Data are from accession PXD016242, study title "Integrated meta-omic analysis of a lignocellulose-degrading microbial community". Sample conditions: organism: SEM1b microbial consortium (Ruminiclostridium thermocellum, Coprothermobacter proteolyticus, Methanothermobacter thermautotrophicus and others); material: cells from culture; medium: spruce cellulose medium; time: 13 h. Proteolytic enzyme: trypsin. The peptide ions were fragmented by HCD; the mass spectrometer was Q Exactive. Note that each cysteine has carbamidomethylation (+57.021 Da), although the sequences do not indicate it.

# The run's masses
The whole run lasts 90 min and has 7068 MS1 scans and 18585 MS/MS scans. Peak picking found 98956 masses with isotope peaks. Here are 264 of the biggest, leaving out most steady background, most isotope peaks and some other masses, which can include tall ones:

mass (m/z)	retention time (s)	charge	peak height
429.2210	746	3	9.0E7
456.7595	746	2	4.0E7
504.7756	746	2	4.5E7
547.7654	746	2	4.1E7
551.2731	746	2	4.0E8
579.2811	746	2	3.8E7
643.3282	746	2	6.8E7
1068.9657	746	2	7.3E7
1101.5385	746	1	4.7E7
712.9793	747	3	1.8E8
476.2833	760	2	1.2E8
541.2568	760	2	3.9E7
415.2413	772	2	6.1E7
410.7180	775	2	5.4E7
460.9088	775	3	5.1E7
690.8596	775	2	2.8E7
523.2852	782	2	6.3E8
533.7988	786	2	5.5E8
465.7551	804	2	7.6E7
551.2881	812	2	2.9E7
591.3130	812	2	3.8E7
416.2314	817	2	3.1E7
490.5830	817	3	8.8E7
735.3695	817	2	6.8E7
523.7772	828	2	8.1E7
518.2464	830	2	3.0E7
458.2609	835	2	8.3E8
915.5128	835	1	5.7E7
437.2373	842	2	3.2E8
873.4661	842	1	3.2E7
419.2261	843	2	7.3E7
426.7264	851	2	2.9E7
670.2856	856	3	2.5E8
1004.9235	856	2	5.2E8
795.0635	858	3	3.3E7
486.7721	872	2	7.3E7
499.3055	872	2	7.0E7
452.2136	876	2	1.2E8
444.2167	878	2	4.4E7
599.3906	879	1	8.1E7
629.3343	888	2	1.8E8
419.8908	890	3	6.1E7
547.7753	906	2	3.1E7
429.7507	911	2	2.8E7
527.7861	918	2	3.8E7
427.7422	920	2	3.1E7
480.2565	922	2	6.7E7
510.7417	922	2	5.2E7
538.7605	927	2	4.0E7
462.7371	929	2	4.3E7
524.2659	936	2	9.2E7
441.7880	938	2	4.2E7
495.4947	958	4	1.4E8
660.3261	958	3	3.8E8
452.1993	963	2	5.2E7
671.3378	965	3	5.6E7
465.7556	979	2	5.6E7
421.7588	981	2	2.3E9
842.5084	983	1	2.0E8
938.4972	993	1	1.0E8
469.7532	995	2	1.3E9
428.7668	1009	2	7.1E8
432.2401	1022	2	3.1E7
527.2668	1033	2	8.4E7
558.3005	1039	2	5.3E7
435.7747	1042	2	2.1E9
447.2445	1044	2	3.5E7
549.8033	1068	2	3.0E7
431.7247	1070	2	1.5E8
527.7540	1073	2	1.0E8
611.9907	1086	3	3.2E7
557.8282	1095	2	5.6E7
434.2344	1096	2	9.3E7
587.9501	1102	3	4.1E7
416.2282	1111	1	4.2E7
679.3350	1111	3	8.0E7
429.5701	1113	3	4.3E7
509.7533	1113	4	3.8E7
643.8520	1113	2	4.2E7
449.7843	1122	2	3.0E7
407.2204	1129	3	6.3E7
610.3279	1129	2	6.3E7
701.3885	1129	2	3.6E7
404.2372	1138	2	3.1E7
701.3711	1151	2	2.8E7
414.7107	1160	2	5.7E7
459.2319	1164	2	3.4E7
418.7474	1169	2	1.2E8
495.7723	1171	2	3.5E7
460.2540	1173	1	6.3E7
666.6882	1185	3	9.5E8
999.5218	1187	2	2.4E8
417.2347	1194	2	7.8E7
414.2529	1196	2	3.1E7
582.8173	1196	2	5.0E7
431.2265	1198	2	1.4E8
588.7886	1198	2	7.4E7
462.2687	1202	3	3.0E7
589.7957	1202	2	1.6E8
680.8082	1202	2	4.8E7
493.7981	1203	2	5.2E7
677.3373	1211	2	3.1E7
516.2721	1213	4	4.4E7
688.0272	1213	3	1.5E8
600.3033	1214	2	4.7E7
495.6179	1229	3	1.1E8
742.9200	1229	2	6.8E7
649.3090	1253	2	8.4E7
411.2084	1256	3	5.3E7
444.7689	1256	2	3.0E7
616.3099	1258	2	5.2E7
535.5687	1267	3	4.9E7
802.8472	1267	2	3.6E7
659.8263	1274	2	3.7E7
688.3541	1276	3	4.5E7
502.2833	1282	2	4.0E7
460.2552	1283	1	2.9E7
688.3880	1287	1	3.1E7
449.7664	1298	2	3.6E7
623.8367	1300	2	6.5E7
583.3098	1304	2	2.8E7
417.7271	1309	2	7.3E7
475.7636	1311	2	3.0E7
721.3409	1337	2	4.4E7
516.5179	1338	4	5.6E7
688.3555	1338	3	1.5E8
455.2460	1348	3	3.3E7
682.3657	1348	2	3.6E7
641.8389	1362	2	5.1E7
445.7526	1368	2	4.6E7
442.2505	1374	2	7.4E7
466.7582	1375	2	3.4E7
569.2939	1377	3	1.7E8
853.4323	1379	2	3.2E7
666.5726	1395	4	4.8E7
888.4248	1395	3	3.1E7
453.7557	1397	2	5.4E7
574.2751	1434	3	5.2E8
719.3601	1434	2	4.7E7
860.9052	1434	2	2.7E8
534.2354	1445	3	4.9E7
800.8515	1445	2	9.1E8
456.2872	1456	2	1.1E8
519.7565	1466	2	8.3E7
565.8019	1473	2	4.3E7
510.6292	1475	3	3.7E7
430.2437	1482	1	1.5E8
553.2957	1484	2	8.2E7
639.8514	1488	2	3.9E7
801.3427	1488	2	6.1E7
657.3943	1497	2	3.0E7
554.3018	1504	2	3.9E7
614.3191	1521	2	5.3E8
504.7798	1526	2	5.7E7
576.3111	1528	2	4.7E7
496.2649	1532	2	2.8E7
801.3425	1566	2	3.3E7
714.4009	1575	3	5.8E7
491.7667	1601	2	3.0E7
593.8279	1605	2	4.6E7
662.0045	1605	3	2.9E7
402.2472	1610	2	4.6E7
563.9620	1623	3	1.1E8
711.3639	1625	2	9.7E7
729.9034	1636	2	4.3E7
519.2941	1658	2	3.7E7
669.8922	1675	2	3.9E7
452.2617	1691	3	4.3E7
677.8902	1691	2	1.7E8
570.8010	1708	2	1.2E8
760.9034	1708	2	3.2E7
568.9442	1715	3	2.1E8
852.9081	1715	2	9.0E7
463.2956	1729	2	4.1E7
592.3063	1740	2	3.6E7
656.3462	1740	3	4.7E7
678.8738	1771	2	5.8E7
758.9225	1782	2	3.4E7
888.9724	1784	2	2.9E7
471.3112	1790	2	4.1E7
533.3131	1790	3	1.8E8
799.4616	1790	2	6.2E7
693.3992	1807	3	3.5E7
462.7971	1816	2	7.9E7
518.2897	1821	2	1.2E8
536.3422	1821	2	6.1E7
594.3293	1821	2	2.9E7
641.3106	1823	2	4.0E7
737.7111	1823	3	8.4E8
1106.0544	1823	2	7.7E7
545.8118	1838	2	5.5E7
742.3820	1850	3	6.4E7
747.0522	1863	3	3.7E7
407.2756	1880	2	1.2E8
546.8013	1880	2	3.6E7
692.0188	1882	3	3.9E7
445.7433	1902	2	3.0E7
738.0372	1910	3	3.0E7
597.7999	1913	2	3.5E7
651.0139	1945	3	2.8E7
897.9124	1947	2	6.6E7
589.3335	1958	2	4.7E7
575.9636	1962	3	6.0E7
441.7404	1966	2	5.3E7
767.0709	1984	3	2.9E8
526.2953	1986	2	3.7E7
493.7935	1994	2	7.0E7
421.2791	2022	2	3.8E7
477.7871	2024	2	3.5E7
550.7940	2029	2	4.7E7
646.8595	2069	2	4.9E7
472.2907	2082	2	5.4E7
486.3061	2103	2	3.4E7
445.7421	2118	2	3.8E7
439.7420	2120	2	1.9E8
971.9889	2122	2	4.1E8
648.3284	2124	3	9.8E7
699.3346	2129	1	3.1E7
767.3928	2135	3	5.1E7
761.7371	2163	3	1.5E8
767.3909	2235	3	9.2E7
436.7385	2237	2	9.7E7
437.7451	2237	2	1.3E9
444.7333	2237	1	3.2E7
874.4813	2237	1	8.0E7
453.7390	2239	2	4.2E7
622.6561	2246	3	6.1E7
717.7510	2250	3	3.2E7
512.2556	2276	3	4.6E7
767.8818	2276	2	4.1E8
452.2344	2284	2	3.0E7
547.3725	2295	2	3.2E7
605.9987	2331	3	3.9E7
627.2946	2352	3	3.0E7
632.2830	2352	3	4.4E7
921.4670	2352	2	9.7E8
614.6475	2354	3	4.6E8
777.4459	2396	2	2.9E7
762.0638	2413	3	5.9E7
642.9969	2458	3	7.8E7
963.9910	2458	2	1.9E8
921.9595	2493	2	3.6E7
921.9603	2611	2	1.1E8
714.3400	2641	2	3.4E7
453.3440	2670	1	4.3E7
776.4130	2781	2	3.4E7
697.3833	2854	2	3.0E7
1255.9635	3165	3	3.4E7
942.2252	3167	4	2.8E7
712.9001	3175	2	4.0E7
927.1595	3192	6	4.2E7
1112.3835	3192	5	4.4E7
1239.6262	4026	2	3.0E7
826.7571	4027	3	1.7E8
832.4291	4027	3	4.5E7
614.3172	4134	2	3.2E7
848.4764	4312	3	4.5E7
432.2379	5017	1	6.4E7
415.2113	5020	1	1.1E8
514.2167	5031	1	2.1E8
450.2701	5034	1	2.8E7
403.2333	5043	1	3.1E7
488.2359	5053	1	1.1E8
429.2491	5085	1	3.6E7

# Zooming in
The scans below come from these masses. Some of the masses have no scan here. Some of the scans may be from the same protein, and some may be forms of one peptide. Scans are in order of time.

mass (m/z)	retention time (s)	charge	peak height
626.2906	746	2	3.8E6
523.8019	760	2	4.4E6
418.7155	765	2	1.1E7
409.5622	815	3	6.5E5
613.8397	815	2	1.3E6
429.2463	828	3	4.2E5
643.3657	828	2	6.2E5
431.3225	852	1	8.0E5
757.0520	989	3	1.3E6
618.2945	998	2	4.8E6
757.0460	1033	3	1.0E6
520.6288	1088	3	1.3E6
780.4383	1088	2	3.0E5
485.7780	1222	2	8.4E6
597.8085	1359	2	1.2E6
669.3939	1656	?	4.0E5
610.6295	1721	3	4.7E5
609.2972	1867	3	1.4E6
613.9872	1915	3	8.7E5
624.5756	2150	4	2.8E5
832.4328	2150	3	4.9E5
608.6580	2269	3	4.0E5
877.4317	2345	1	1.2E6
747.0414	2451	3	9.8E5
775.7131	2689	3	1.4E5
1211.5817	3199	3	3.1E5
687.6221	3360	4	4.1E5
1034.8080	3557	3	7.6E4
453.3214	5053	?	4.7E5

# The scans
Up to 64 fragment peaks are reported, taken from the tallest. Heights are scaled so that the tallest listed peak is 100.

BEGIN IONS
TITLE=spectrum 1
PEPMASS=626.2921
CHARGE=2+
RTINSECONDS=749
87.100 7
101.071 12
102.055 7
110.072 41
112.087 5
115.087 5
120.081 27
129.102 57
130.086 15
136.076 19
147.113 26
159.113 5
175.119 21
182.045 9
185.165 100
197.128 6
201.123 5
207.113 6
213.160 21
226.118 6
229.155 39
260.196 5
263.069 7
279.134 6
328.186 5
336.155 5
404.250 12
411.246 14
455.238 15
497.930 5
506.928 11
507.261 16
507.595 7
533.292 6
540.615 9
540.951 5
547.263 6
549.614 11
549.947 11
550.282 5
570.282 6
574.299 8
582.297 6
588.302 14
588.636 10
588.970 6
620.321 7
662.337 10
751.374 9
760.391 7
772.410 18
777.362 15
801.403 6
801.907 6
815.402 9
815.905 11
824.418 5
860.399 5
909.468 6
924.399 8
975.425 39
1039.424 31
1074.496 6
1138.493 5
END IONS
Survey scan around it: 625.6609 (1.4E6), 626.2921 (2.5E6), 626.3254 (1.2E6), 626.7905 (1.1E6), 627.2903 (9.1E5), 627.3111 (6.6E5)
Best match: IVDM(ox)DEEGSIK, 0.99
Protein: Cobalamin B12-binding domain protein (TEPIRE1_0325, F4LTG3, Tepidanaerobacter acetatoxydans)
Peak identities: 147.113: y1, 260.196: y2, 404.250: y4, 533.292: y5, 662.337: y6, 777.362: y7, 924.399: y8, 1039.424: y9, 1138.493: y10, 213.160: b2, 328.186: b3, 129.102: y1-H2O, 130.086: y1-NH3, 860.399: y8-CH4SO, 975.425: y9-CH4SO, 1074.496: y10-CH4SO, 185.165: a2, 102.055: immonium E

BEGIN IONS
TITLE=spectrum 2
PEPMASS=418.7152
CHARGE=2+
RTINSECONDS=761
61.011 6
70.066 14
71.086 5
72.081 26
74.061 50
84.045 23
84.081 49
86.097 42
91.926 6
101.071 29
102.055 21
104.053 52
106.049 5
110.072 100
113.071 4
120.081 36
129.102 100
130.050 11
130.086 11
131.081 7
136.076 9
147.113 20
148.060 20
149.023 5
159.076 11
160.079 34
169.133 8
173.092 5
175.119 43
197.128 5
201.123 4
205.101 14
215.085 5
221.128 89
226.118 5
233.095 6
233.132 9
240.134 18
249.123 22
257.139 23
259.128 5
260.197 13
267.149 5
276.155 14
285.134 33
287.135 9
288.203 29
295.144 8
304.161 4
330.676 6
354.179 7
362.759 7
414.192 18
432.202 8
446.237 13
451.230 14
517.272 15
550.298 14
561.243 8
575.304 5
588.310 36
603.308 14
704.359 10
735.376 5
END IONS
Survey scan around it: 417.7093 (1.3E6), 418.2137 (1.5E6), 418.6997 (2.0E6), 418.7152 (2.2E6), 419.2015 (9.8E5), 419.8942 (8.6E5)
Best match: TGQVFER, 0.90
Protein: Elongation factor P (efp, F4LVG9, Tepidanaerobacter acetatoxydans)
Peak identities: 175.119: y1, 304.161: y2, 451.230: y3, 550.298: y4, 735.376: y6, 159.076: b2, 287.135: b3, 330.676: y5-H2O++, 74.061: a1, 131.081: a2, 72.081: immonium V, 84.045: immonium E-H2O, 101.071: immonium Q, 102.055: immonium E, 120.081: immonium F

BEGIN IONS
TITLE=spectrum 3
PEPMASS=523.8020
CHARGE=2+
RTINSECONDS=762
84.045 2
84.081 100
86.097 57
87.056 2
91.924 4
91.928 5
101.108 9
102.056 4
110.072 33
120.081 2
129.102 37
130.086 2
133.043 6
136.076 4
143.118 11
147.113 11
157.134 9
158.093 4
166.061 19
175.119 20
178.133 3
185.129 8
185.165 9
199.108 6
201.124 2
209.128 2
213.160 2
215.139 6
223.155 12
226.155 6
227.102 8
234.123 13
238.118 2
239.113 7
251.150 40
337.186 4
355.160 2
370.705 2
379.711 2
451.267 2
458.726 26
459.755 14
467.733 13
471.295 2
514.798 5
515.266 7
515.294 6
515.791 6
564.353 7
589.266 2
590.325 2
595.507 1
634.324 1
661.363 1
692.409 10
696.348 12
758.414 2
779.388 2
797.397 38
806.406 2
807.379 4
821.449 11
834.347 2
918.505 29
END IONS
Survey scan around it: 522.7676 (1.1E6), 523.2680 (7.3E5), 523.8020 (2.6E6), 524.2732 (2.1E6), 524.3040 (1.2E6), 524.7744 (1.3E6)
Best match: KPEQLIYR, 0.95
Protein: Large ribosomal subunit protein uL13 (rplM, B5Y7R3, Coprothermobacter proteolyticus)
Peak identities: 175.119: y1, 451.267: y3, 564.353: y4, 692.409: y5, 821.449: y6, 918.505: y7, 459.755: y7++, 226.155: b2, 158.093: y1-NH3, 209.128: b2-NH3, 337.186: b3-H2O, 101.108: a1, 514.798: prec-H2O++, 515.294: prec-NH3++, 355.160: PEQ internal, 84.045: immonium E-H2O, 84.081: immonium K-NH3, 86.097: immonium L/I, 102.056: immonium E, 136.076: immonium Y, 515.791: prec-NH3++ iso1

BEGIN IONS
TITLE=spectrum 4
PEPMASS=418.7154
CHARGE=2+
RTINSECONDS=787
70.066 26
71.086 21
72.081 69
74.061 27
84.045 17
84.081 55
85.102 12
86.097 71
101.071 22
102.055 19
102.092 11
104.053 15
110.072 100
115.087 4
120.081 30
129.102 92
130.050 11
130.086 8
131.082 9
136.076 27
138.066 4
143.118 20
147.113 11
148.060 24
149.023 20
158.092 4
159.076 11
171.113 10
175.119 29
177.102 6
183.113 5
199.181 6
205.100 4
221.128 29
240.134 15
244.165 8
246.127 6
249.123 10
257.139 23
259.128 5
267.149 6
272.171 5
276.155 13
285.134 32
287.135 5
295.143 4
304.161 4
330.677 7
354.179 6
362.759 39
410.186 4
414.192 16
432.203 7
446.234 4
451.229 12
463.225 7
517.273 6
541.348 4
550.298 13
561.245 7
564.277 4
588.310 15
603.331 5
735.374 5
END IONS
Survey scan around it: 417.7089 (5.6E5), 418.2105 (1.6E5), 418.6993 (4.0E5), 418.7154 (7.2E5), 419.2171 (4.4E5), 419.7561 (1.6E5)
The same precursor as scan 2 and at about the same time. The peaks in common include scan 2's b2, b3, y1, y2, y3, y4 and y6.
Best match: TGQVFER, 0.99
Protein: Elongation factor P (efp, F4LVG9, Tepidanaerobacter acetatoxydans)
Peak identities: 175.119: y1, 304.161: y2, 451.229: y3, 550.298: y4, 735.374: y6, 159.076: b2, 287.135: b3, 158.092: y1-NH3, 330.677: y5-H2O++, 74.061: a1, 131.082: a2, 72.081: immonium V, 84.045: immonium E-H2O, 101.071: immonium Q, 102.055: immonium E, 120.081: immonium F

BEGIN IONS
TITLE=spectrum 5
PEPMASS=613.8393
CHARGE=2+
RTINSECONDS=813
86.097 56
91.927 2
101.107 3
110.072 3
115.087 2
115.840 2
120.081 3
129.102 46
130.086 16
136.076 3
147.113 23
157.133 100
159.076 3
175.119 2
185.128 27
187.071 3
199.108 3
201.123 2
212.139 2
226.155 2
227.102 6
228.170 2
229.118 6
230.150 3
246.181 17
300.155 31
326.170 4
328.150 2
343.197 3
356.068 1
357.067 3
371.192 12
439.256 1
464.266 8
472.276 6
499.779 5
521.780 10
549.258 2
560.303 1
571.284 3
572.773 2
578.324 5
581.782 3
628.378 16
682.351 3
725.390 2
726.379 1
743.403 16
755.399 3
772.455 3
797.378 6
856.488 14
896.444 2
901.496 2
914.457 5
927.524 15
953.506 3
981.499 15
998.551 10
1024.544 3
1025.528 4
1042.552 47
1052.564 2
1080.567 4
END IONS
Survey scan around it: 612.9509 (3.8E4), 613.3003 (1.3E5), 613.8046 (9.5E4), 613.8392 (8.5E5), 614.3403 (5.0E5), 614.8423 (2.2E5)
Best match: AIDAIDRPEVK, 0.99
Protein: Metal dependent phosphohydrolase (Cthe_2359, A3DHY2, Acetivibrio thermocellus)
Peak identities: 147.113: y1, 246.181: y2, 472.276: y4, 628.378: y5, 743.403: y6, 856.488: y7, 927.524: y8, 464.266: y8++, 1042.552: y9, 521.780: y9++, 578.324: y10++, 185.128: b2, 300.155: b3, 371.192: b4, 755.399: b7, 981.499: b9, 1080.567: b10, 129.102: y1-H2O, 130.086: y1-NH3, 228.170: y2-H2O, 725.390: y6-H2O, 726.379: y6-NH3, 1024.544: y9-H2O, 1025.528: y9-NH3, 157.133: a2, 343.197: a4, 953.506: a9, 159.076: DA-CO internal, 187.071: DA internal, 199.108: PE-CO internal, 201.123: ID-CO internal, 227.102: PE internal, 229.118: ID internal, 326.170: PEV internal, 86.097: immonium L/I, 101.107: immonium K

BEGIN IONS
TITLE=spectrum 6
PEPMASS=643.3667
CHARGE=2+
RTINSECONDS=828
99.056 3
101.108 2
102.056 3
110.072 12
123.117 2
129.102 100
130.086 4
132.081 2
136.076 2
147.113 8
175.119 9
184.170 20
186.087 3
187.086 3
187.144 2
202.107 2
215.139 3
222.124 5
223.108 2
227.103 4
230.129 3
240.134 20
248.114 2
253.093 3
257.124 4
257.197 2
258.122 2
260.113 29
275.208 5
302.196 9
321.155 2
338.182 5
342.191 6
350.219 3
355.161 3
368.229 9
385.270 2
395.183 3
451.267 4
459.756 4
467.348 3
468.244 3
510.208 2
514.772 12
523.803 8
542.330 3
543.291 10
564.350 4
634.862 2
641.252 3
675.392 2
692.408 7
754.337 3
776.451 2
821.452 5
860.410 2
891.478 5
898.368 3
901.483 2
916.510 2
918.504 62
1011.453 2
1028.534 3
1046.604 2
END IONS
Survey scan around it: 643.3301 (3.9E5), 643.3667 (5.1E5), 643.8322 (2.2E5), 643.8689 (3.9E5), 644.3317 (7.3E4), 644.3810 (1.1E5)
Compared with scan 3, this peptide measures about 239.13 Da heavier. The peaks in common include scan 3's y1, y3, y4, y5, y6, y7 and y7++.
Best match: (pyro)-QKKPEQLIYR, 0.99
Protein: Large ribosomal subunit protein uL13 (rplM, B5Y7R3, Coprothermobacter proteolyticus)
Peak identities: 175.119: y1, 338.182: y2, 451.267: y3, 564.350: y4, 692.408: y5, 821.452: y6, 918.504: y7, 459.756: y7++, 1046.604: y8, 523.803: y8++, 240.134: b2, 368.229: b3, 321.155: y2-NH3, 901.483: y7-NH3, 222.124: b2-H2O, 223.108: b2-NH3, 350.219: b3-H2O, 355.161: PEQ internal, 468.244: PEQL internal, 101.108: immonium K, 102.056: immonium E, 136.076: immonium Y

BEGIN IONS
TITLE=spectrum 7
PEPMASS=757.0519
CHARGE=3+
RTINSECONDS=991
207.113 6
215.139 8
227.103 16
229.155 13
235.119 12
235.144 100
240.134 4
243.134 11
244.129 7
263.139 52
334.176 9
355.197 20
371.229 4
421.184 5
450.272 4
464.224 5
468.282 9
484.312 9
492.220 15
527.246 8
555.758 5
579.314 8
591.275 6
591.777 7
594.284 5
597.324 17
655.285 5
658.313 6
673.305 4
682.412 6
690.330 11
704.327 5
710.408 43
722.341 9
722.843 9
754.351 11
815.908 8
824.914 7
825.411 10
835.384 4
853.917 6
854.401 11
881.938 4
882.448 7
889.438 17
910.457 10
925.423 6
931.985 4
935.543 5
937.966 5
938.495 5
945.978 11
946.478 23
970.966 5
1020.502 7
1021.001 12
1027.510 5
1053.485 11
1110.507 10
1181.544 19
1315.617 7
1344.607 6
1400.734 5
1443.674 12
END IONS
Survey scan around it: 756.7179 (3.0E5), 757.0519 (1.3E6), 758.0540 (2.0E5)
Best match: VYAGPEHPHQAQQPEKIELP with an M+1 precursor, 0.80
Protein: Large ribosomal subunit protein uL13 (rplM, B5Y7R3, Coprothermobacter proteolyticus), if the peptide is right
Peak identities: 229.155: y2, 263.139: b2, 334.176: b3, 754.351: b7, 594.284: b11++, 1315.617: b12, 658.313: b12++, 1443.674: b13, 722.341: b13++, 835.384: b15++, 1020.502: b18++, 710.408: y6-H2O, 881.938: y15-H2O++, 235.144: a2, 215.139: IE-CO internal, 227.103: PE internal, 235.119: HP internal, 243.134: IE internal, 355.197: PEK internal, 371.229: EKI internal, 421.184: GPEH internal, 468.282: PEKI internal, 484.312: KIEL internal, 597.324: PEKIE internal, 690.330: PHQAQQ internal, 722.843: b13++ iso1, 882.448: y15-H2O++ iso1, 1021.001: b18++ iso1

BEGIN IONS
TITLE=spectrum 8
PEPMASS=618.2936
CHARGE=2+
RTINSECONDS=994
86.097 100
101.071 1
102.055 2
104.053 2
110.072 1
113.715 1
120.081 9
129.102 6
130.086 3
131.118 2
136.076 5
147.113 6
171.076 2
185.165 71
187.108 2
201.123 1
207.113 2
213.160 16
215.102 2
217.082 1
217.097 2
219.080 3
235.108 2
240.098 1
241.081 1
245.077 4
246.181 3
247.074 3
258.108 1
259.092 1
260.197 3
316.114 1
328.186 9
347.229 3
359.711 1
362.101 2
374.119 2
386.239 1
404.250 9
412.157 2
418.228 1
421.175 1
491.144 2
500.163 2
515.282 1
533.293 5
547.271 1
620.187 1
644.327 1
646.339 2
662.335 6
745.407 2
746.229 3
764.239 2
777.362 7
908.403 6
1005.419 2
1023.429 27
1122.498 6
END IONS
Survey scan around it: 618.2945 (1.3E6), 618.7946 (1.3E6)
Against scan 1, this peptide measures about 16.00 Da lighter. Recurring here: that scan's b2, b3, y1, y2, y4, y5, y6 and y7. Moved by the same mass: that scan's y8 to 908.403, y9 to 1023.429, y10 to 1122.498.
Best match: IVDMDEEGSIK, 0.99
Protein: Cobalamin B12-binding domain protein (TEPIRE1_0325, F4LTG3, Tepidanaerobacter acetatoxydans)
Peak identities: 147.113: y1, 260.197: y2, 347.229: y3, 404.250: y4, 533.293: y5, 662.335: y6, 777.362: y7, 908.403: y8, 1023.429: y9, 1122.498: y10, 213.160: b2, 328.186: b3, 129.102: y1-H2O, 130.086: y1-NH3, 386.239: y4-H2O, 515.282: y5-H2O, 644.327: y6-H2O, 1005.419: y9-H2O, 185.165: a2, 187.108: VD-CO internal, 201.123: SI internal, 215.102: VD internal, 217.082: DE-CO internal, 219.080: DM-CO internal, 241.081: EE-H2O internal, 245.077: DE internal, 247.074: DM internal, 259.092: EE internal, 316.114: EEG internal, 362.101: DMD internal, 374.119: DEE internal, 491.144: DMDE internal, 86.097: immonium L/I, 102.055: immonium E, 104.053: immonium M

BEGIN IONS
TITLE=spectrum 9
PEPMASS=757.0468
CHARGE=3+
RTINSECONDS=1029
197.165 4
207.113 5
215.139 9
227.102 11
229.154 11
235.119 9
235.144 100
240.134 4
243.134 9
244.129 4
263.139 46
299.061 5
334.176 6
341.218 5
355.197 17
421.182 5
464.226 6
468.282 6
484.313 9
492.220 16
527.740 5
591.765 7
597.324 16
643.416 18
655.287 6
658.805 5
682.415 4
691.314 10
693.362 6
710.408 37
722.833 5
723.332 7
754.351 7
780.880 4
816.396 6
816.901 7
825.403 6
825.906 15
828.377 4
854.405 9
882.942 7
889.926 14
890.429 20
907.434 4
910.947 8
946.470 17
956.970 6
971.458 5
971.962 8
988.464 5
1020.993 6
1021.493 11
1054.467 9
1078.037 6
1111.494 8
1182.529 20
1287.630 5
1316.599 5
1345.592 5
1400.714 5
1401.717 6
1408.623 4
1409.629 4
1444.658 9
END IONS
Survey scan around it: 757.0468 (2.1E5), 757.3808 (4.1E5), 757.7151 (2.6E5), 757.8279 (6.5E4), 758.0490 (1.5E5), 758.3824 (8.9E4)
Best match: VYAGPEHPHQAQ(deam)QPEKIELP, 0.40; else VYAGPEHPHQ(deam)AQQPEKIELP, 0.35
Protein: Large ribosomal subunit protein uL13 (rplM, B5Y7R3, Coprothermobacter proteolyticus), if the peptide is right
Peak identities under the best match: 229.154: y2, 263.139: b2, 334.176: b3, 754.351: b7, 988.464: b9, 1316.599: b12, 658.805: b12++, 1444.658: b13, 722.833: b13++, 1020.993: b18++, 710.408: y6-H2O, 1400.714: y12-H2O, 235.144: a2, 355.197: PEK internal, 421.182: GPEH internal, 468.282: PEKI internal, 484.313: KIEL internal, 597.324: PEKIE internal, 691.314: PHQAQ(deam)Q internal, 723.332: b13++ iso1, 1021.493: b18++ iso1, 1401.717: y12-H2O iso1

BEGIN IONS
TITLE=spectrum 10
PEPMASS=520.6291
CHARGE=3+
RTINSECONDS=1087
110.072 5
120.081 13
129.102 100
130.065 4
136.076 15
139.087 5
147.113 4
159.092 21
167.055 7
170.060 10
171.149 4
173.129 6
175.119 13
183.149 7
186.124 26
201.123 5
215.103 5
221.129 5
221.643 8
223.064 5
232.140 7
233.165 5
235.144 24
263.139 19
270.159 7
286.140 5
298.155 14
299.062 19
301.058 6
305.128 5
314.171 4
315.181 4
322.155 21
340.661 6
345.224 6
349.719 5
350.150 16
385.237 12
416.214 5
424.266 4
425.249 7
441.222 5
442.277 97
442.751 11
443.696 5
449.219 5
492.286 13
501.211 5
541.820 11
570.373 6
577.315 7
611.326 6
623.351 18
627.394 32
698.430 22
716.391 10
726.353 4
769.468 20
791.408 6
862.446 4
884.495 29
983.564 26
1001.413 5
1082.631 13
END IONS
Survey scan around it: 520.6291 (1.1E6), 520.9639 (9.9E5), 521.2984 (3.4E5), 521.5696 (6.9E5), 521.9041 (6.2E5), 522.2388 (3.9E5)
Best match: KWYVVDAAGKPLGR, 0.99
Protein: Large ribosomal subunit protein uL13 (rplM, B5Y7R3, Coprothermobacter proteolyticus)
Peak identities: 175.119: y1, 232.140: y2, 345.224: y3, 442.277: y4, 221.643: y4++, 570.373: y5, 627.394: y6, 698.430: y7, 349.719: y7++, 769.468: y8, 385.237: y8++, 884.495: y9, 442.751: y9++, 983.564: y10, 492.286: y10++, 1082.631: y11, 541.820: y11++, 623.351: y12++, 716.391: y13++, 315.181: b2, 577.315: b4, 791.408: b6, 862.446: b7, 424.266: y4-H2O, 425.249: y4-NH3, 298.155: b2-NH3, 186.124: GK internal, 215.103: VD internal, 235.144: YV-CO internal, 263.139: YV internal, 286.140: VDA internal, 314.171: VVD internal, 322.155: WY-CO internal, 350.150: WY internal, 449.219: WYV internal, 136.076: immonium Y, 159.092: immonium W

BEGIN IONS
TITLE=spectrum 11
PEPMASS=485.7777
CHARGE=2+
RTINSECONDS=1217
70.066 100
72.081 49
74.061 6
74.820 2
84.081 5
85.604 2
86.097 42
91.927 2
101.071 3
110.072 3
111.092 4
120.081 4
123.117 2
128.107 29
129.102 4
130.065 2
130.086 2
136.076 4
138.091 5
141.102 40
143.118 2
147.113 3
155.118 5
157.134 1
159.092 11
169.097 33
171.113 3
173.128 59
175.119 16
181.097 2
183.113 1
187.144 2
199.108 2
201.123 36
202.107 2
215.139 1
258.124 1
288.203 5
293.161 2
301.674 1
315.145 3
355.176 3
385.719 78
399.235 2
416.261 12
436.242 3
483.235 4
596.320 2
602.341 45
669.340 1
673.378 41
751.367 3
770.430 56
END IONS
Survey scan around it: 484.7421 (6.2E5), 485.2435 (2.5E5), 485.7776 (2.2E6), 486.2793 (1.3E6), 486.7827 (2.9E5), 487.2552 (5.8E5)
Best match: VTPAWQLR, 0.99
Protein: Large ribosomal subunit protein uL13 (rplM, B5Y7R3, Coprothermobacter proteolyticus)
Peak identities: 175.119: y1, 288.203: y2, 416.261: y3, 602.341: y4, 301.674: y4++, 673.378: y5, 770.430: y6, 385.719: y6++, 436.242: y7++, 201.123: b2, 399.235: y3-NH3, 293.161: y4-NH3++, 183.113: b2-H2O, 173.128: a2, 141.102: PA-CO internal, 169.097: PA internal, 171.113: TP-CO internal, 181.097: TP-H2O internal, 199.108: TP internal, 258.124: AW internal, 315.145: WQ internal, 355.176: PAW internal, 483.235: PAWQ internal, 596.320: PAWQL internal, 70.066: immonium P, 72.081: immonium V, 74.061: immonium T, 86.097: immonium L/I, 101.071: immonium Q, 159.092: immonium W

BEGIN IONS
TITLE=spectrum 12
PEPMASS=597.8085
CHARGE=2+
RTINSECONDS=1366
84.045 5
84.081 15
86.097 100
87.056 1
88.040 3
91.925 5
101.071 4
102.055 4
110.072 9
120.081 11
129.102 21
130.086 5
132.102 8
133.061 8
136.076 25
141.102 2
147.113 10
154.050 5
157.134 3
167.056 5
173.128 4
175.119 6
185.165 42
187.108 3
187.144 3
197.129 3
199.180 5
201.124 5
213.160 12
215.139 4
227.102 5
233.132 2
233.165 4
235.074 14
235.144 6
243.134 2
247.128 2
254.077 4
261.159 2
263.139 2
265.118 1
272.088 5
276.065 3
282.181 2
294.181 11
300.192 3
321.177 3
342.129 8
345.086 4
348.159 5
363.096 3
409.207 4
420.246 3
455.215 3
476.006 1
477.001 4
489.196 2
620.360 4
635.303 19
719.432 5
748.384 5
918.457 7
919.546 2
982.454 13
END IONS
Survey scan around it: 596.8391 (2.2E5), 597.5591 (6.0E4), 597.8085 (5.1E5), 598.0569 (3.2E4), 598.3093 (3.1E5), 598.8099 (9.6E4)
Best match: IVSM(ox)LPEDFK, 0.95
Protein: Metal dependent phosphohydrolase (Cthe_2359, A3DHY2, Acetivibrio thermocellus)
Peak identities: 147.113: y1, 294.181: y2, 409.207: y3, 635.303: y5, 748.384: y6, 982.454: y8, 213.160: b2, 300.192: b3, 129.102: y1-H2O, 130.086: y1-NH3, 918.457: y8-CH4SO, 282.181: b3-H2O, 185.165: a2, 187.108: VS internal, 227.102: PE internal, 235.074: SM(ox) internal, 342.129: PED internal, 348.159: SM(ox)L internal, 455.215: LPED internal, 489.196: PEDF internal, 84.045: immonium E-H2O, 84.081: immonium K-NH3, 86.097: immonium L/I, 88.040: immonium D, 102.055: immonium E, 120.081: immonium F

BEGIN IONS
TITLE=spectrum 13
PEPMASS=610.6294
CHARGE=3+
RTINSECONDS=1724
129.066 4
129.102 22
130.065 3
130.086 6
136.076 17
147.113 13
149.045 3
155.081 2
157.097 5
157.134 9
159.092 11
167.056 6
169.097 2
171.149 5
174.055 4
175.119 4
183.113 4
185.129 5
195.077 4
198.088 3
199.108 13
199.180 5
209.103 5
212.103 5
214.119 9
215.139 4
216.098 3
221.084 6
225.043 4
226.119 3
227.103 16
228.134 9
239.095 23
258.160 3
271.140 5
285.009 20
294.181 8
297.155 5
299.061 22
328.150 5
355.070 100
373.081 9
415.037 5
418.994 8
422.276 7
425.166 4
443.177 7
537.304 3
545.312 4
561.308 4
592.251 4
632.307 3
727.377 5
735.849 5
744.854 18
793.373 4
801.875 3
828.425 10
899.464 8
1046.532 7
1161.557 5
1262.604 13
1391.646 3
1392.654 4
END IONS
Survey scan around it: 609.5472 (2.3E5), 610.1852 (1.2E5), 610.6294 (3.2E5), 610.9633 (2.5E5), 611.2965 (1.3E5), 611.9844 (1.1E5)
Best match: AGVNPETDFATW(kyn)DKFK, 0.90
Protein: Extracellular solute-binding protein family 1 (Cthe_1020, A3DE73, Acetivibrio thermocellus)
Peak identities: 147.113: y1, 294.181: y2, 422.276: y3, 537.304: y4, 727.377: y5, 828.425: y6, 899.464: y7, 1046.532: y8, 1161.557: y9, 1262.604: y10, 1391.646: y11, 744.854: y12++, 801.875: y13++, 129.066: b2, 228.134: b3, 129.102: y1-H2O, 130.086: y1-NH3, 735.849: y12-H2O++, 271.140: GVN internal, 328.150: PET internal, 443.177: PETD internal, 159.092: immonium W, 1392.654: y11 iso1

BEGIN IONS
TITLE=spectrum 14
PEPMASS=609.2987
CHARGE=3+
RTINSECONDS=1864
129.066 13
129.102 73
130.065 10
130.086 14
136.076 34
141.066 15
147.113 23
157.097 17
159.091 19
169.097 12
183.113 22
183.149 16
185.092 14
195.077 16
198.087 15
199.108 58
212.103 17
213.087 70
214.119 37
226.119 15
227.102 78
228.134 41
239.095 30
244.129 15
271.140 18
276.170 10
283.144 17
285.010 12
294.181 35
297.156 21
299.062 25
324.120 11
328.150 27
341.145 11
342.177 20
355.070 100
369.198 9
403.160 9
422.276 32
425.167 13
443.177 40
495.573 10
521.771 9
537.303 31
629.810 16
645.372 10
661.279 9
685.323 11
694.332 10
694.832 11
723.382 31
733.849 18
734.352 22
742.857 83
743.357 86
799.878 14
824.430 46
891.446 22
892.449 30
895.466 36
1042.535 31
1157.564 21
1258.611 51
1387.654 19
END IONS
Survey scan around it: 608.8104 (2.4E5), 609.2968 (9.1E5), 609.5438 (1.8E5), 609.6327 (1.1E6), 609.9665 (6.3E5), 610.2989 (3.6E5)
Against scan 13, this peptide measures about 3.99 Da lighter. Shared peaks include scan 13's b2, b3, y1, y2, y3 and y4. Moved by the same mass: that scan's y5 to 723.382, y6 to 824.430, y7 to 895.466, y8 to 1042.535, y9 to 1157.564.
Best match: AGVNPETDFATWDKFK, 0.99
Protein: Extracellular solute-binding protein family 1 (Cthe_1020, A3DE73, Acetivibrio thermocellus)
Peak identities: 147.113: y1, 294.181: y2, 422.276: y3, 537.303: y4, 723.382: y5, 824.430: y6, 895.466: y7, 1042.535: y8, 521.771: y8++, 1157.564: y9, 1258.611: y10, 629.810: y10++, 1387.654: y11, 694.332: y11++, 742.857: y12++, 799.878: y13++, 129.066: b2, 228.134: b3, 342.177: b4, 129.102: y1-H2O, 130.086: y1-NH3, 276.170: y2-H2O, 685.323: y11-H2O++, 733.849: y12-H2O++, 271.140: GVN internal, 328.150: PET internal, 341.145: NPE internal, 403.160: TWD internal, 443.177: PETD internal, 661.279: PETDFA internal, 159.091: immonium W, 694.832: y11++ iso1, 734.352: y12-H2O++ iso1, 743.357: y12++ iso1

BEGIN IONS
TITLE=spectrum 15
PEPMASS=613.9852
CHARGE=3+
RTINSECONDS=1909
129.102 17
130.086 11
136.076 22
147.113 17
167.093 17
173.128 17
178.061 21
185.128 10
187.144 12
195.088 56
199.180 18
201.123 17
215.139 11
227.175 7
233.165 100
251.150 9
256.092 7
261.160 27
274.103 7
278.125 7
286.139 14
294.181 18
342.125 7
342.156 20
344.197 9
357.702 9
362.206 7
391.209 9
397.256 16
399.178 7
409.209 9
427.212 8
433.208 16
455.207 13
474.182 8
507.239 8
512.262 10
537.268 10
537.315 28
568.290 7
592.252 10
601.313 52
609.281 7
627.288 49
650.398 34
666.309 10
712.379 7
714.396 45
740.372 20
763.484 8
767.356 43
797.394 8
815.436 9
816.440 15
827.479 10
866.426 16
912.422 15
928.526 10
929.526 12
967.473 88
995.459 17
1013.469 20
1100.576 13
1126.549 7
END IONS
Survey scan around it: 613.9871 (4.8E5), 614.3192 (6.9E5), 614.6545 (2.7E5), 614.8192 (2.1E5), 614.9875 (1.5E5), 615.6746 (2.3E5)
Best match: GHFGLDIGDTLIGM(ox)HIK, 0.99
Protein: UPF0340 protein TEPIRE1_2167 (TEPIRE1_2167, F4LQY4, Tepidanaerobacter acetatoxydans)
Peak identities: 147.113: y1, 397.256: y3, 601.313: y5, 714.396: y6, 357.702: y6++, 827.479: y7, 928.526: y8, 1100.576: y10, 195.088: b2, 342.156: b3, 399.178: b4, 512.262: b5, 627.288: b6, 740.372: b7, 797.394: b8, 912.422: b9, 1013.469: b10, 507.239: b10++, 1126.549: b11, 129.102: y1-H2O, 130.086: y1-NH3, 537.315: y5-CH4SO, 650.398: y6-CH4SO, 763.484: y7-CH4SO, 712.379: y13-H2O++, 609.281: b6-H2O, 995.459: b10-H2O, 167.093: a2, 256.092: GDT-H2O internal, 274.103: GDT internal, 286.139: GLD internal, 342.125: GM(ox)H internal, 433.208: FGLD internal, 455.207: IGM(ox)H internal

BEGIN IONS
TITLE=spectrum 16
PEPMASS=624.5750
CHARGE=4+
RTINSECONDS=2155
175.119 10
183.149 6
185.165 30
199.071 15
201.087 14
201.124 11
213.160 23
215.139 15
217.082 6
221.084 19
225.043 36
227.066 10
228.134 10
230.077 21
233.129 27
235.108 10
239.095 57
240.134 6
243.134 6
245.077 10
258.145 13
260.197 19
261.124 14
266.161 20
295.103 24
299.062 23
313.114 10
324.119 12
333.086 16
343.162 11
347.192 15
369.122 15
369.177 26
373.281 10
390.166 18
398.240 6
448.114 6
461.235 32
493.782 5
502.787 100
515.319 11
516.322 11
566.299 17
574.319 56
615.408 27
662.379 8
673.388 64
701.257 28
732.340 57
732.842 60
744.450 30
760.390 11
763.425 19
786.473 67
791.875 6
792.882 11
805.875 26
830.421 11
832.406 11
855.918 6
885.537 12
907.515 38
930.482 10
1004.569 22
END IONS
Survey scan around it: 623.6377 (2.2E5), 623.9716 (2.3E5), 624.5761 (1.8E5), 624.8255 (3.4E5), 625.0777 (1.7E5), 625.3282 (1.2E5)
Best match: HKPIWTPGVDCGDFVIVINAEK, 0.99
Protein: Large ribosomal subunit protein uL13 (rplM, B5Y7R3, Coprothermobacter proteolyticus)
Peak identities: 347.192: y3, 461.235: y4, 574.319: y5, 673.388: y6, 786.473: y7, 885.537: y8, 266.161: b2, 662.379: b5, 763.425: b6, 566.299: b10++, 732.340: b13++, 805.875: b14++, 258.145: y2-H2O, 333.086: DCG internal, 369.177: PGVD internal, 398.240: VINA internal, 448.114: DCGD internal, 732.842: b13++ iso1

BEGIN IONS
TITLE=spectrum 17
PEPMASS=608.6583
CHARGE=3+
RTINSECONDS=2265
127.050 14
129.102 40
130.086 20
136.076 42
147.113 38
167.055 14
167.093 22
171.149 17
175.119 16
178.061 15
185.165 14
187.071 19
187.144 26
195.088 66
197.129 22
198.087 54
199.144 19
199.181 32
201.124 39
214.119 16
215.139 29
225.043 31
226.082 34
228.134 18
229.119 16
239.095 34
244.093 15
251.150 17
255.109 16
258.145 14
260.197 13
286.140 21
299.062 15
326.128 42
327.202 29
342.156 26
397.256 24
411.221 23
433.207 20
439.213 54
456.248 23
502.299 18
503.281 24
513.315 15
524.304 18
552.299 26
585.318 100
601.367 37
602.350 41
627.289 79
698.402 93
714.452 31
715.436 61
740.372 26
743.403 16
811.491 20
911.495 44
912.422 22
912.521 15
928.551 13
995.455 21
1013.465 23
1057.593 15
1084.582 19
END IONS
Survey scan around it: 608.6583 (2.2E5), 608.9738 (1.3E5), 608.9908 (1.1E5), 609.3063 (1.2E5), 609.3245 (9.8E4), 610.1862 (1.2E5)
Against scan 15, the neutral mass is about 15.98 Da lighter. The peaks in common include scan 15's b2, b3, b6, b7, b9, b10, y1 and y3. Moved by the same mass: that scan's y5 to 585.318, y6 to 698.402, y7 to 811.491, y10 to 1084.582.
Best match: GHFGLDIGDTLIGMHIK, 0.90
Protein: UPF0340 protein TEPIRE1_2167 (TEPIRE1_2167, F4LQY4, Tepidanaerobacter acetatoxydans)
Peak identities: 147.113: y1, 260.197: y2, 397.256: y3, 585.318: y5, 698.402: y6, 811.491: y7, 1084.582: y10, 195.088: b2, 342.156: b3, 627.289: b6, 740.372: b7, 912.422: b9, 1013.465: b10, 129.102: y1-H2O, 130.086: y1-NH3, 995.455: b10-H2O, 167.093: a2, 286.140: GLD internal, 326.128: GMH internal, 433.207: FGLD internal, 439.213: IGMH internal

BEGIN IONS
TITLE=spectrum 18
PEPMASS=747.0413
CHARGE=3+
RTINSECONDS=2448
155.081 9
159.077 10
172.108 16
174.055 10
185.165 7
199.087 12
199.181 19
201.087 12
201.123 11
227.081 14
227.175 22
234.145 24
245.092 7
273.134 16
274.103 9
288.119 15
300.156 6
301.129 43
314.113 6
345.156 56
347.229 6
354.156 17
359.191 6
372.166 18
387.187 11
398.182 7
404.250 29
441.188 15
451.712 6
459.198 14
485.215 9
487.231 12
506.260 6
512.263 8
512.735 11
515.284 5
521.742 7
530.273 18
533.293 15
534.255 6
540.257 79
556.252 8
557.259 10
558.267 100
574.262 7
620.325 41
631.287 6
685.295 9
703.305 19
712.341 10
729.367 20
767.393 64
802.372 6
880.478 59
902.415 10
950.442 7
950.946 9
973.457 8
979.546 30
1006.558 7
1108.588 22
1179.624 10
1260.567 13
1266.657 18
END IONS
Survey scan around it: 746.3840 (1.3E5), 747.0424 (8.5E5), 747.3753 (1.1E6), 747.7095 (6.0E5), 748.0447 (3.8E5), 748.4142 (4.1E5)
Best match: HYASVPGW(kyn)ASAEVIFSEGLSK, 0.90
Protein: Extracellular solute-binding protein family 1 (Cthe_1020, A3DE73, Acetivibrio thermocellus)
Peak identities: 234.145: y2, 347.229: y3, 404.250: y4, 533.293: y5, 620.325: y6, 767.393: y7, 880.478: y8, 979.546: y9, 1108.588: y10, 1179.624: y11, 1266.657: y12, 301.129: b2, 372.166: b3, 459.198: b4, 558.267: b5, 712.341: b7, 902.415: b8, 451.712: b8++, 973.457: b9, 487.231: b9++, 1260.567: b12, 515.284: y5-H2O, 354.156: b3-H2O, 441.188: b4-H2O, 540.257: b5-H2O, 521.742: b10-H2O++, 557.259: b11-H2O++, 273.134: a2, 530.273: a5, 155.081: PG internal, 159.077: AS internal, 201.087: AE internal, 201.123: LS internal, 274.103: SEG internal, 288.119: SAE internal, 300.156: AEV internal, 345.156: PGW(kyn) internal, 387.187: SAEV internal, 574.262: PGW(kyn)ASA internal

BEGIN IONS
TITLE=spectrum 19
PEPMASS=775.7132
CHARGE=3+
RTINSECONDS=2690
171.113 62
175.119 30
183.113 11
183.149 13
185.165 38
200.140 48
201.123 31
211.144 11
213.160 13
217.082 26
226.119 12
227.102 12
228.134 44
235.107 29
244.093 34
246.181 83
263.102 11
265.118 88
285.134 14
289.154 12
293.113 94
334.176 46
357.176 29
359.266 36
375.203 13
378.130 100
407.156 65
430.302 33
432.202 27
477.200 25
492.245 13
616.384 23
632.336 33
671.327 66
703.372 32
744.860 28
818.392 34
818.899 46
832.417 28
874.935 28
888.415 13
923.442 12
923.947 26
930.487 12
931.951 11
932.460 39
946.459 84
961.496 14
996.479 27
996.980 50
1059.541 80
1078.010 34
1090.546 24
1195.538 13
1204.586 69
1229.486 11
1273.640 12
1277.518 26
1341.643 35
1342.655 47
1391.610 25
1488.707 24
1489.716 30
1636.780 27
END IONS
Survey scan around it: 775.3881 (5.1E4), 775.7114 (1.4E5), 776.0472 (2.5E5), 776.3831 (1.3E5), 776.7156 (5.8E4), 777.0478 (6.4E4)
Best match: GIYENIFFHNESEEWAIVK, 0.99
Protein: Metal dependent phosphohydrolase (Cthe_2359, A3DHY2, Acetivibrio thermocellus)
Peak identities: 246.181: y2, 359.266: y3, 430.302: y4, 616.384: y5, 961.496: y8, 1090.546: y9, 1204.586: y10, 1341.643: y11, 671.327: y11++, 1488.707: y12, 744.860: y12++, 818.392: y13++, 874.935: y14++, 931.951: y15++, 996.479: y16++, 1078.010: y17++, 171.113: b2, 334.176: b3, 923.442: y15-NH3++, 357.176: ENI internal, 375.203: NIF internal, 407.156: YEN internal, 432.202: FFH internal, 818.899: y13++ iso1, 923.947: y15-NH3++ iso1, 996.980: y16++ iso1, 1342.655: y11 iso1, 1489.716: y12 iso1

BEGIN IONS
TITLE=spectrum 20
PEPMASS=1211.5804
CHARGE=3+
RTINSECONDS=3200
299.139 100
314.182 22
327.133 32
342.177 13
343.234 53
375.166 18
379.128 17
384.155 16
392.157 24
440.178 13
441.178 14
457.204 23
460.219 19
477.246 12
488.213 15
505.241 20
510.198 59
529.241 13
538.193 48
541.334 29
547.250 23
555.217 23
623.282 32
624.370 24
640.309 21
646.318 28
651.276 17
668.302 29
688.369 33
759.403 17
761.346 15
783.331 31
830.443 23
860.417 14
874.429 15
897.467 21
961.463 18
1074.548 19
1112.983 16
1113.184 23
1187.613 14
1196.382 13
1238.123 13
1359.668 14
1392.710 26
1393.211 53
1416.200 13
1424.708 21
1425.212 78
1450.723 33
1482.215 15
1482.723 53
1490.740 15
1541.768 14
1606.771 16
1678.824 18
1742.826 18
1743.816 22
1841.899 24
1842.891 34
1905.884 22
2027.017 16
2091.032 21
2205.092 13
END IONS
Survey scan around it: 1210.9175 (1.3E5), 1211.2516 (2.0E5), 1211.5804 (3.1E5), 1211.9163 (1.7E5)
Best match: YYGGNIDPN(deam)YTAVLAIYHDSSEIITGDM(ox)PTPVK with an M+1 precursor, 0.65; else YYGGNIDPNYTAVLAIYHDSSEIITGDM(ox)PTPVK with an M+2 precursor, 0.25
Protein: Metal dependent phosphohydrolase (Cthe_2359, A3DHY2, Acetivibrio thermocellus)
Peak identities under the best match: 343.234: y3, 541.334: y5, 688.369: y6, 860.417: y8, 961.463: y9, 1074.548: y10, 1490.740: y14, 1742.826: y16, 1905.884: y17, 1425.212: y26++, 1482.723: y27++, 327.133: b2, 384.155: b3, 441.178: b4, 555.217: b5, 668.302: b6, 783.331: b7, 624.370: y6-CH4SO, 897.467: y9-CH4SO, 1541.768: y15-CH4SO, 1678.824: y16-CH4SO, 1841.899: y17-CH4SO, 1416.200: y26-H2O++, 538.193: b5-NH3, 651.276: b6-NH3, 299.139: a2, 640.309: a6, 342.177: GGNI internal, 392.157: YGGN internal, 529.241: IYHD internal, 1743.816: y16 iso1, 1842.891: y17-CH4SO iso1

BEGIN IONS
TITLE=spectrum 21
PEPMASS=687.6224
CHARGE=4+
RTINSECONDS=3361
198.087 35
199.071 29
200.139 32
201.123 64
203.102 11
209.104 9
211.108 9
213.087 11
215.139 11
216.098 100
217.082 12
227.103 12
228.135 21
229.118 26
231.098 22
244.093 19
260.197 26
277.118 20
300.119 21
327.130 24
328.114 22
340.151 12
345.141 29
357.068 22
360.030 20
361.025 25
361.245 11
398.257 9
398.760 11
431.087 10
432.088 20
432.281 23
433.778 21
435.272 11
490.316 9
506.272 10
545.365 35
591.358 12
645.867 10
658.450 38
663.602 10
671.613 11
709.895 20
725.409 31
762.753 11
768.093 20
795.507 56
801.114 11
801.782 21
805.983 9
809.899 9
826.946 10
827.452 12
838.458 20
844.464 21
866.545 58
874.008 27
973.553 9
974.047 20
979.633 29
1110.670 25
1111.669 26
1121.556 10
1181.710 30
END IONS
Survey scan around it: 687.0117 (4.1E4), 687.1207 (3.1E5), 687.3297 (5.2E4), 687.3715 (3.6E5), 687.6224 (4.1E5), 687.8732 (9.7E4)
Best match: NTEVENIAEHSLQVAMIAHLLATIK with an M+2 precursor, 0.90; else NTEVEN(deam)IAEHSLQVAMIAHLLATIK with an M+1 precursor, 0.05
Protein: Metal dependent phosphohydrolase (Cthe_2359, A3DHY2, Acetivibrio thermocellus)
Peak identities under the best match: 260.197: y2, 361.245: y3, 432.281: y4, 545.365: y5, 658.450: y6, 795.507: y7, 398.257: y7++, 866.545: y8, 433.778: y8++, 979.633: y9, 490.316: y9++, 1110.670: y10, 1181.710: y11, 591.358: y11++, 973.553: y18++, 768.093: y21+++, 801.114: y22+++, 216.098: b2, 345.141: b3, 198.087: b2-H2O, 199.071: b2-NH3, 327.130: b3-H2O, 328.114: b3-NH3, 200.139: NI-CO internal, 201.123: SL internal, 203.102: TE-CO internal, 209.104: AH internal, 211.108: EV-H2O internal, 213.087: TE-H2O internal, 215.139: TI internal, 228.135: NI internal, 229.118: EV internal, 231.098: TE internal, 244.093: EN internal, 435.272: IAHL internal, 398.760: y7++ iso1, 974.047: y18++ iso1, 1111.669: y10 iso1

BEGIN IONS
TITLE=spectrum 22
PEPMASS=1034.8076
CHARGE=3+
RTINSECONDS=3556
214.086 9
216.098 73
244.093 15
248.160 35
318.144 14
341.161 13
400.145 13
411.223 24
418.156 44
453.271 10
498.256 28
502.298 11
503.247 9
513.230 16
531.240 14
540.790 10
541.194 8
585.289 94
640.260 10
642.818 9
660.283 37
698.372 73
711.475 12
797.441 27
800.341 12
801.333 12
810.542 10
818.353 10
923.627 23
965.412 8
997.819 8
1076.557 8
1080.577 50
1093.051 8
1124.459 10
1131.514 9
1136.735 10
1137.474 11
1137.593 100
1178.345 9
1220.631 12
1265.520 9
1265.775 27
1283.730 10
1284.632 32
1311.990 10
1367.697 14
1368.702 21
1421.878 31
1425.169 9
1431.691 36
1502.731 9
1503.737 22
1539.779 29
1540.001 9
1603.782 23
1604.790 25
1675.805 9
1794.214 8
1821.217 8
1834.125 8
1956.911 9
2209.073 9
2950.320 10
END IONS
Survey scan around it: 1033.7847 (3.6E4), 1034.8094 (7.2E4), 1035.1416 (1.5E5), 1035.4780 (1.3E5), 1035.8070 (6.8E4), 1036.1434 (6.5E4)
Best match: NTSDIESAFGDGAYATAFM(ox)GPWVISSYTK, 0.99
Protein: Extracellular solute-binding protein family 1 (Cthe_1020, A3DE73, Acetivibrio thermocellus)
Peak identities: 248.160: y2, 411.223: y3, 498.256: y4, 585.289: y5, 698.372: y6, 797.441: y7, 1080.577: y9, 540.790: y9++, 1137.593: y10, 1284.632: y11, 642.818: y11++, 1431.691: y12, 1502.731: y13, 1603.782: y14, 216.098: b2, 418.156: b4, 531.240: b5, 660.283: b6, 818.353: b8, 965.412: b9, 1137.474: b11, 1265.520: b13, 1220.631: y11-CH4SO, 1367.697: y12-CH4SO, 1539.779: y14-CH4SO, 400.145: b4-H2O, 513.230: b5-H2O, 800.341: b8-H2O, 801.333: b8-NH3, 503.247: a5, 244.093: DGA internal, 341.161: GPW internal, 1368.702: y12-CH4SO iso1, 1604.790: y14 iso1

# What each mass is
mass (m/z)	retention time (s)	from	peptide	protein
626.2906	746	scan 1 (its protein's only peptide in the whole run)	IVDM(ox)DEEGSIK	Cobalamin B12-binding domain protein (F4LTG3) (rests on one peptide)
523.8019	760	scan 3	KPEQLIYR	rplM
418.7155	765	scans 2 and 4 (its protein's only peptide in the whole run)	TGQVFER	efp (rests on one peptide)
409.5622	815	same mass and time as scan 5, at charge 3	AIDAIDRPEVK	Metal dependent phosphohydrolase (A3DHY2)
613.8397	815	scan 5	AIDAIDRPEVK	Metal dependent phosphohydrolase (A3DHY2)
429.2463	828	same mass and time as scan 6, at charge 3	(pyro)-QKKPEQLIYR	rplM
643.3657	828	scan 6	(pyro)-QKKPEQLIYR	rplM
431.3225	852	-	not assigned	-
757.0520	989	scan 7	VYAGPEHPHQAQQPEKIELP with an M+1 precursor (uncertain)	rplM, if the peptide is right
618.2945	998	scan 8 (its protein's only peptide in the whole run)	IVDMDEEGSIK	Cobalamin B12-binding domain protein (F4LTG3) (rests on one peptide)
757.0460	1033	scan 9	VYAGPEHPHQAQ(deam)QPEKIELP (only a guess)	rplM, if the peptide is right
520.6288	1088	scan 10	KWYVVDAAGKPLGR	rplM
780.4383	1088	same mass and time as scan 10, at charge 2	KWYVVDAAGKPLGR	rplM
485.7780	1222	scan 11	VTPAWQLR	rplM
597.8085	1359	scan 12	IVSM(ox)LPEDFK	Metal dependent phosphohydrolase (A3DHY2)
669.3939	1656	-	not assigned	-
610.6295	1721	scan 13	AGVNPETDFATW(kyn)DKFK	Extracellular solute-binding protein family 1 (A3DE73)
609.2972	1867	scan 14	AGVNPETDFATWDKFK	Extracellular solute-binding protein family 1 (A3DE73)
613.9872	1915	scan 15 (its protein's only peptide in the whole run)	GHFGLDIGDTLIGM(ox)HIK	UPF0340 protein TEPIRE1_2167 (F4LQY4) (rests on one peptide)
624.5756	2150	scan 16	HKPIWTPGVDCGDFVIVINAEK	rplM
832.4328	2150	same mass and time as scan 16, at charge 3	HKPIWTPGVDCGDFVIVINAEK	rplM
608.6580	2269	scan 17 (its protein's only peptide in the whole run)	GHFGLDIGDTLIGMHIK	UPF0340 protein TEPIRE1_2167 (F4LQY4) (rests on one peptide)
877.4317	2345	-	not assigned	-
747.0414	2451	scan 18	HYASVPGW(kyn)ASAEVIFSEGLSK	Extracellular solute-binding protein family 1 (A3DE73)
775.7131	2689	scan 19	GIYENIFFHNESEEWAIVK	Metal dependent phosphohydrolase (A3DHY2)
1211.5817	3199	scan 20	YYGGNIDPN(deam)YTAVLAIYHDSSEIITGDM(ox)PTPVK with an M+1 precursor (uncertain)	Metal dependent phosphohydrolase (A3DHY2)
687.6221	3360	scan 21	NTEVENIAEHSLQVAMIAHLLATIK with an M+2 precursor	Metal dependent phosphohydrolase (A3DHY2)
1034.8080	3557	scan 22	NTSDIESAFGDGAYATAFM(ox)GPWVISSYTK	Extracellular solute-binding protein family 1 (A3DE73)
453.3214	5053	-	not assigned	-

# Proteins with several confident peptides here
- Scans 3, 6, 10, 11 and 16: 5 peptides of Large ribosomal subunit protein uL13 (rplM, B5Y7R3, Coprothermobacter proteolyticus). These scans cover residues 14-27, 40-61 and 86-103 of its 143 residues. Scans 7 and 9 may belong here too.
- Scans 5, 12, 19, 20 and 21: 5 peptides of Metal dependent phosphohydrolase (Cthe_2359, A3DHY2, Acetivibrio thermocellus). These scans cover residues 36-60, 63-95, 116-144 and 176-186 of its 205 residues.
- Scans 13, 14, 18 and 22: 3 peptides of Extracellular solute-binding protein family 1 (Cthe_1020, A3DE73, Acetivibrio thermocellus). These scans cover residues 177-192, 275-303 and 402-422 of its 459 residues.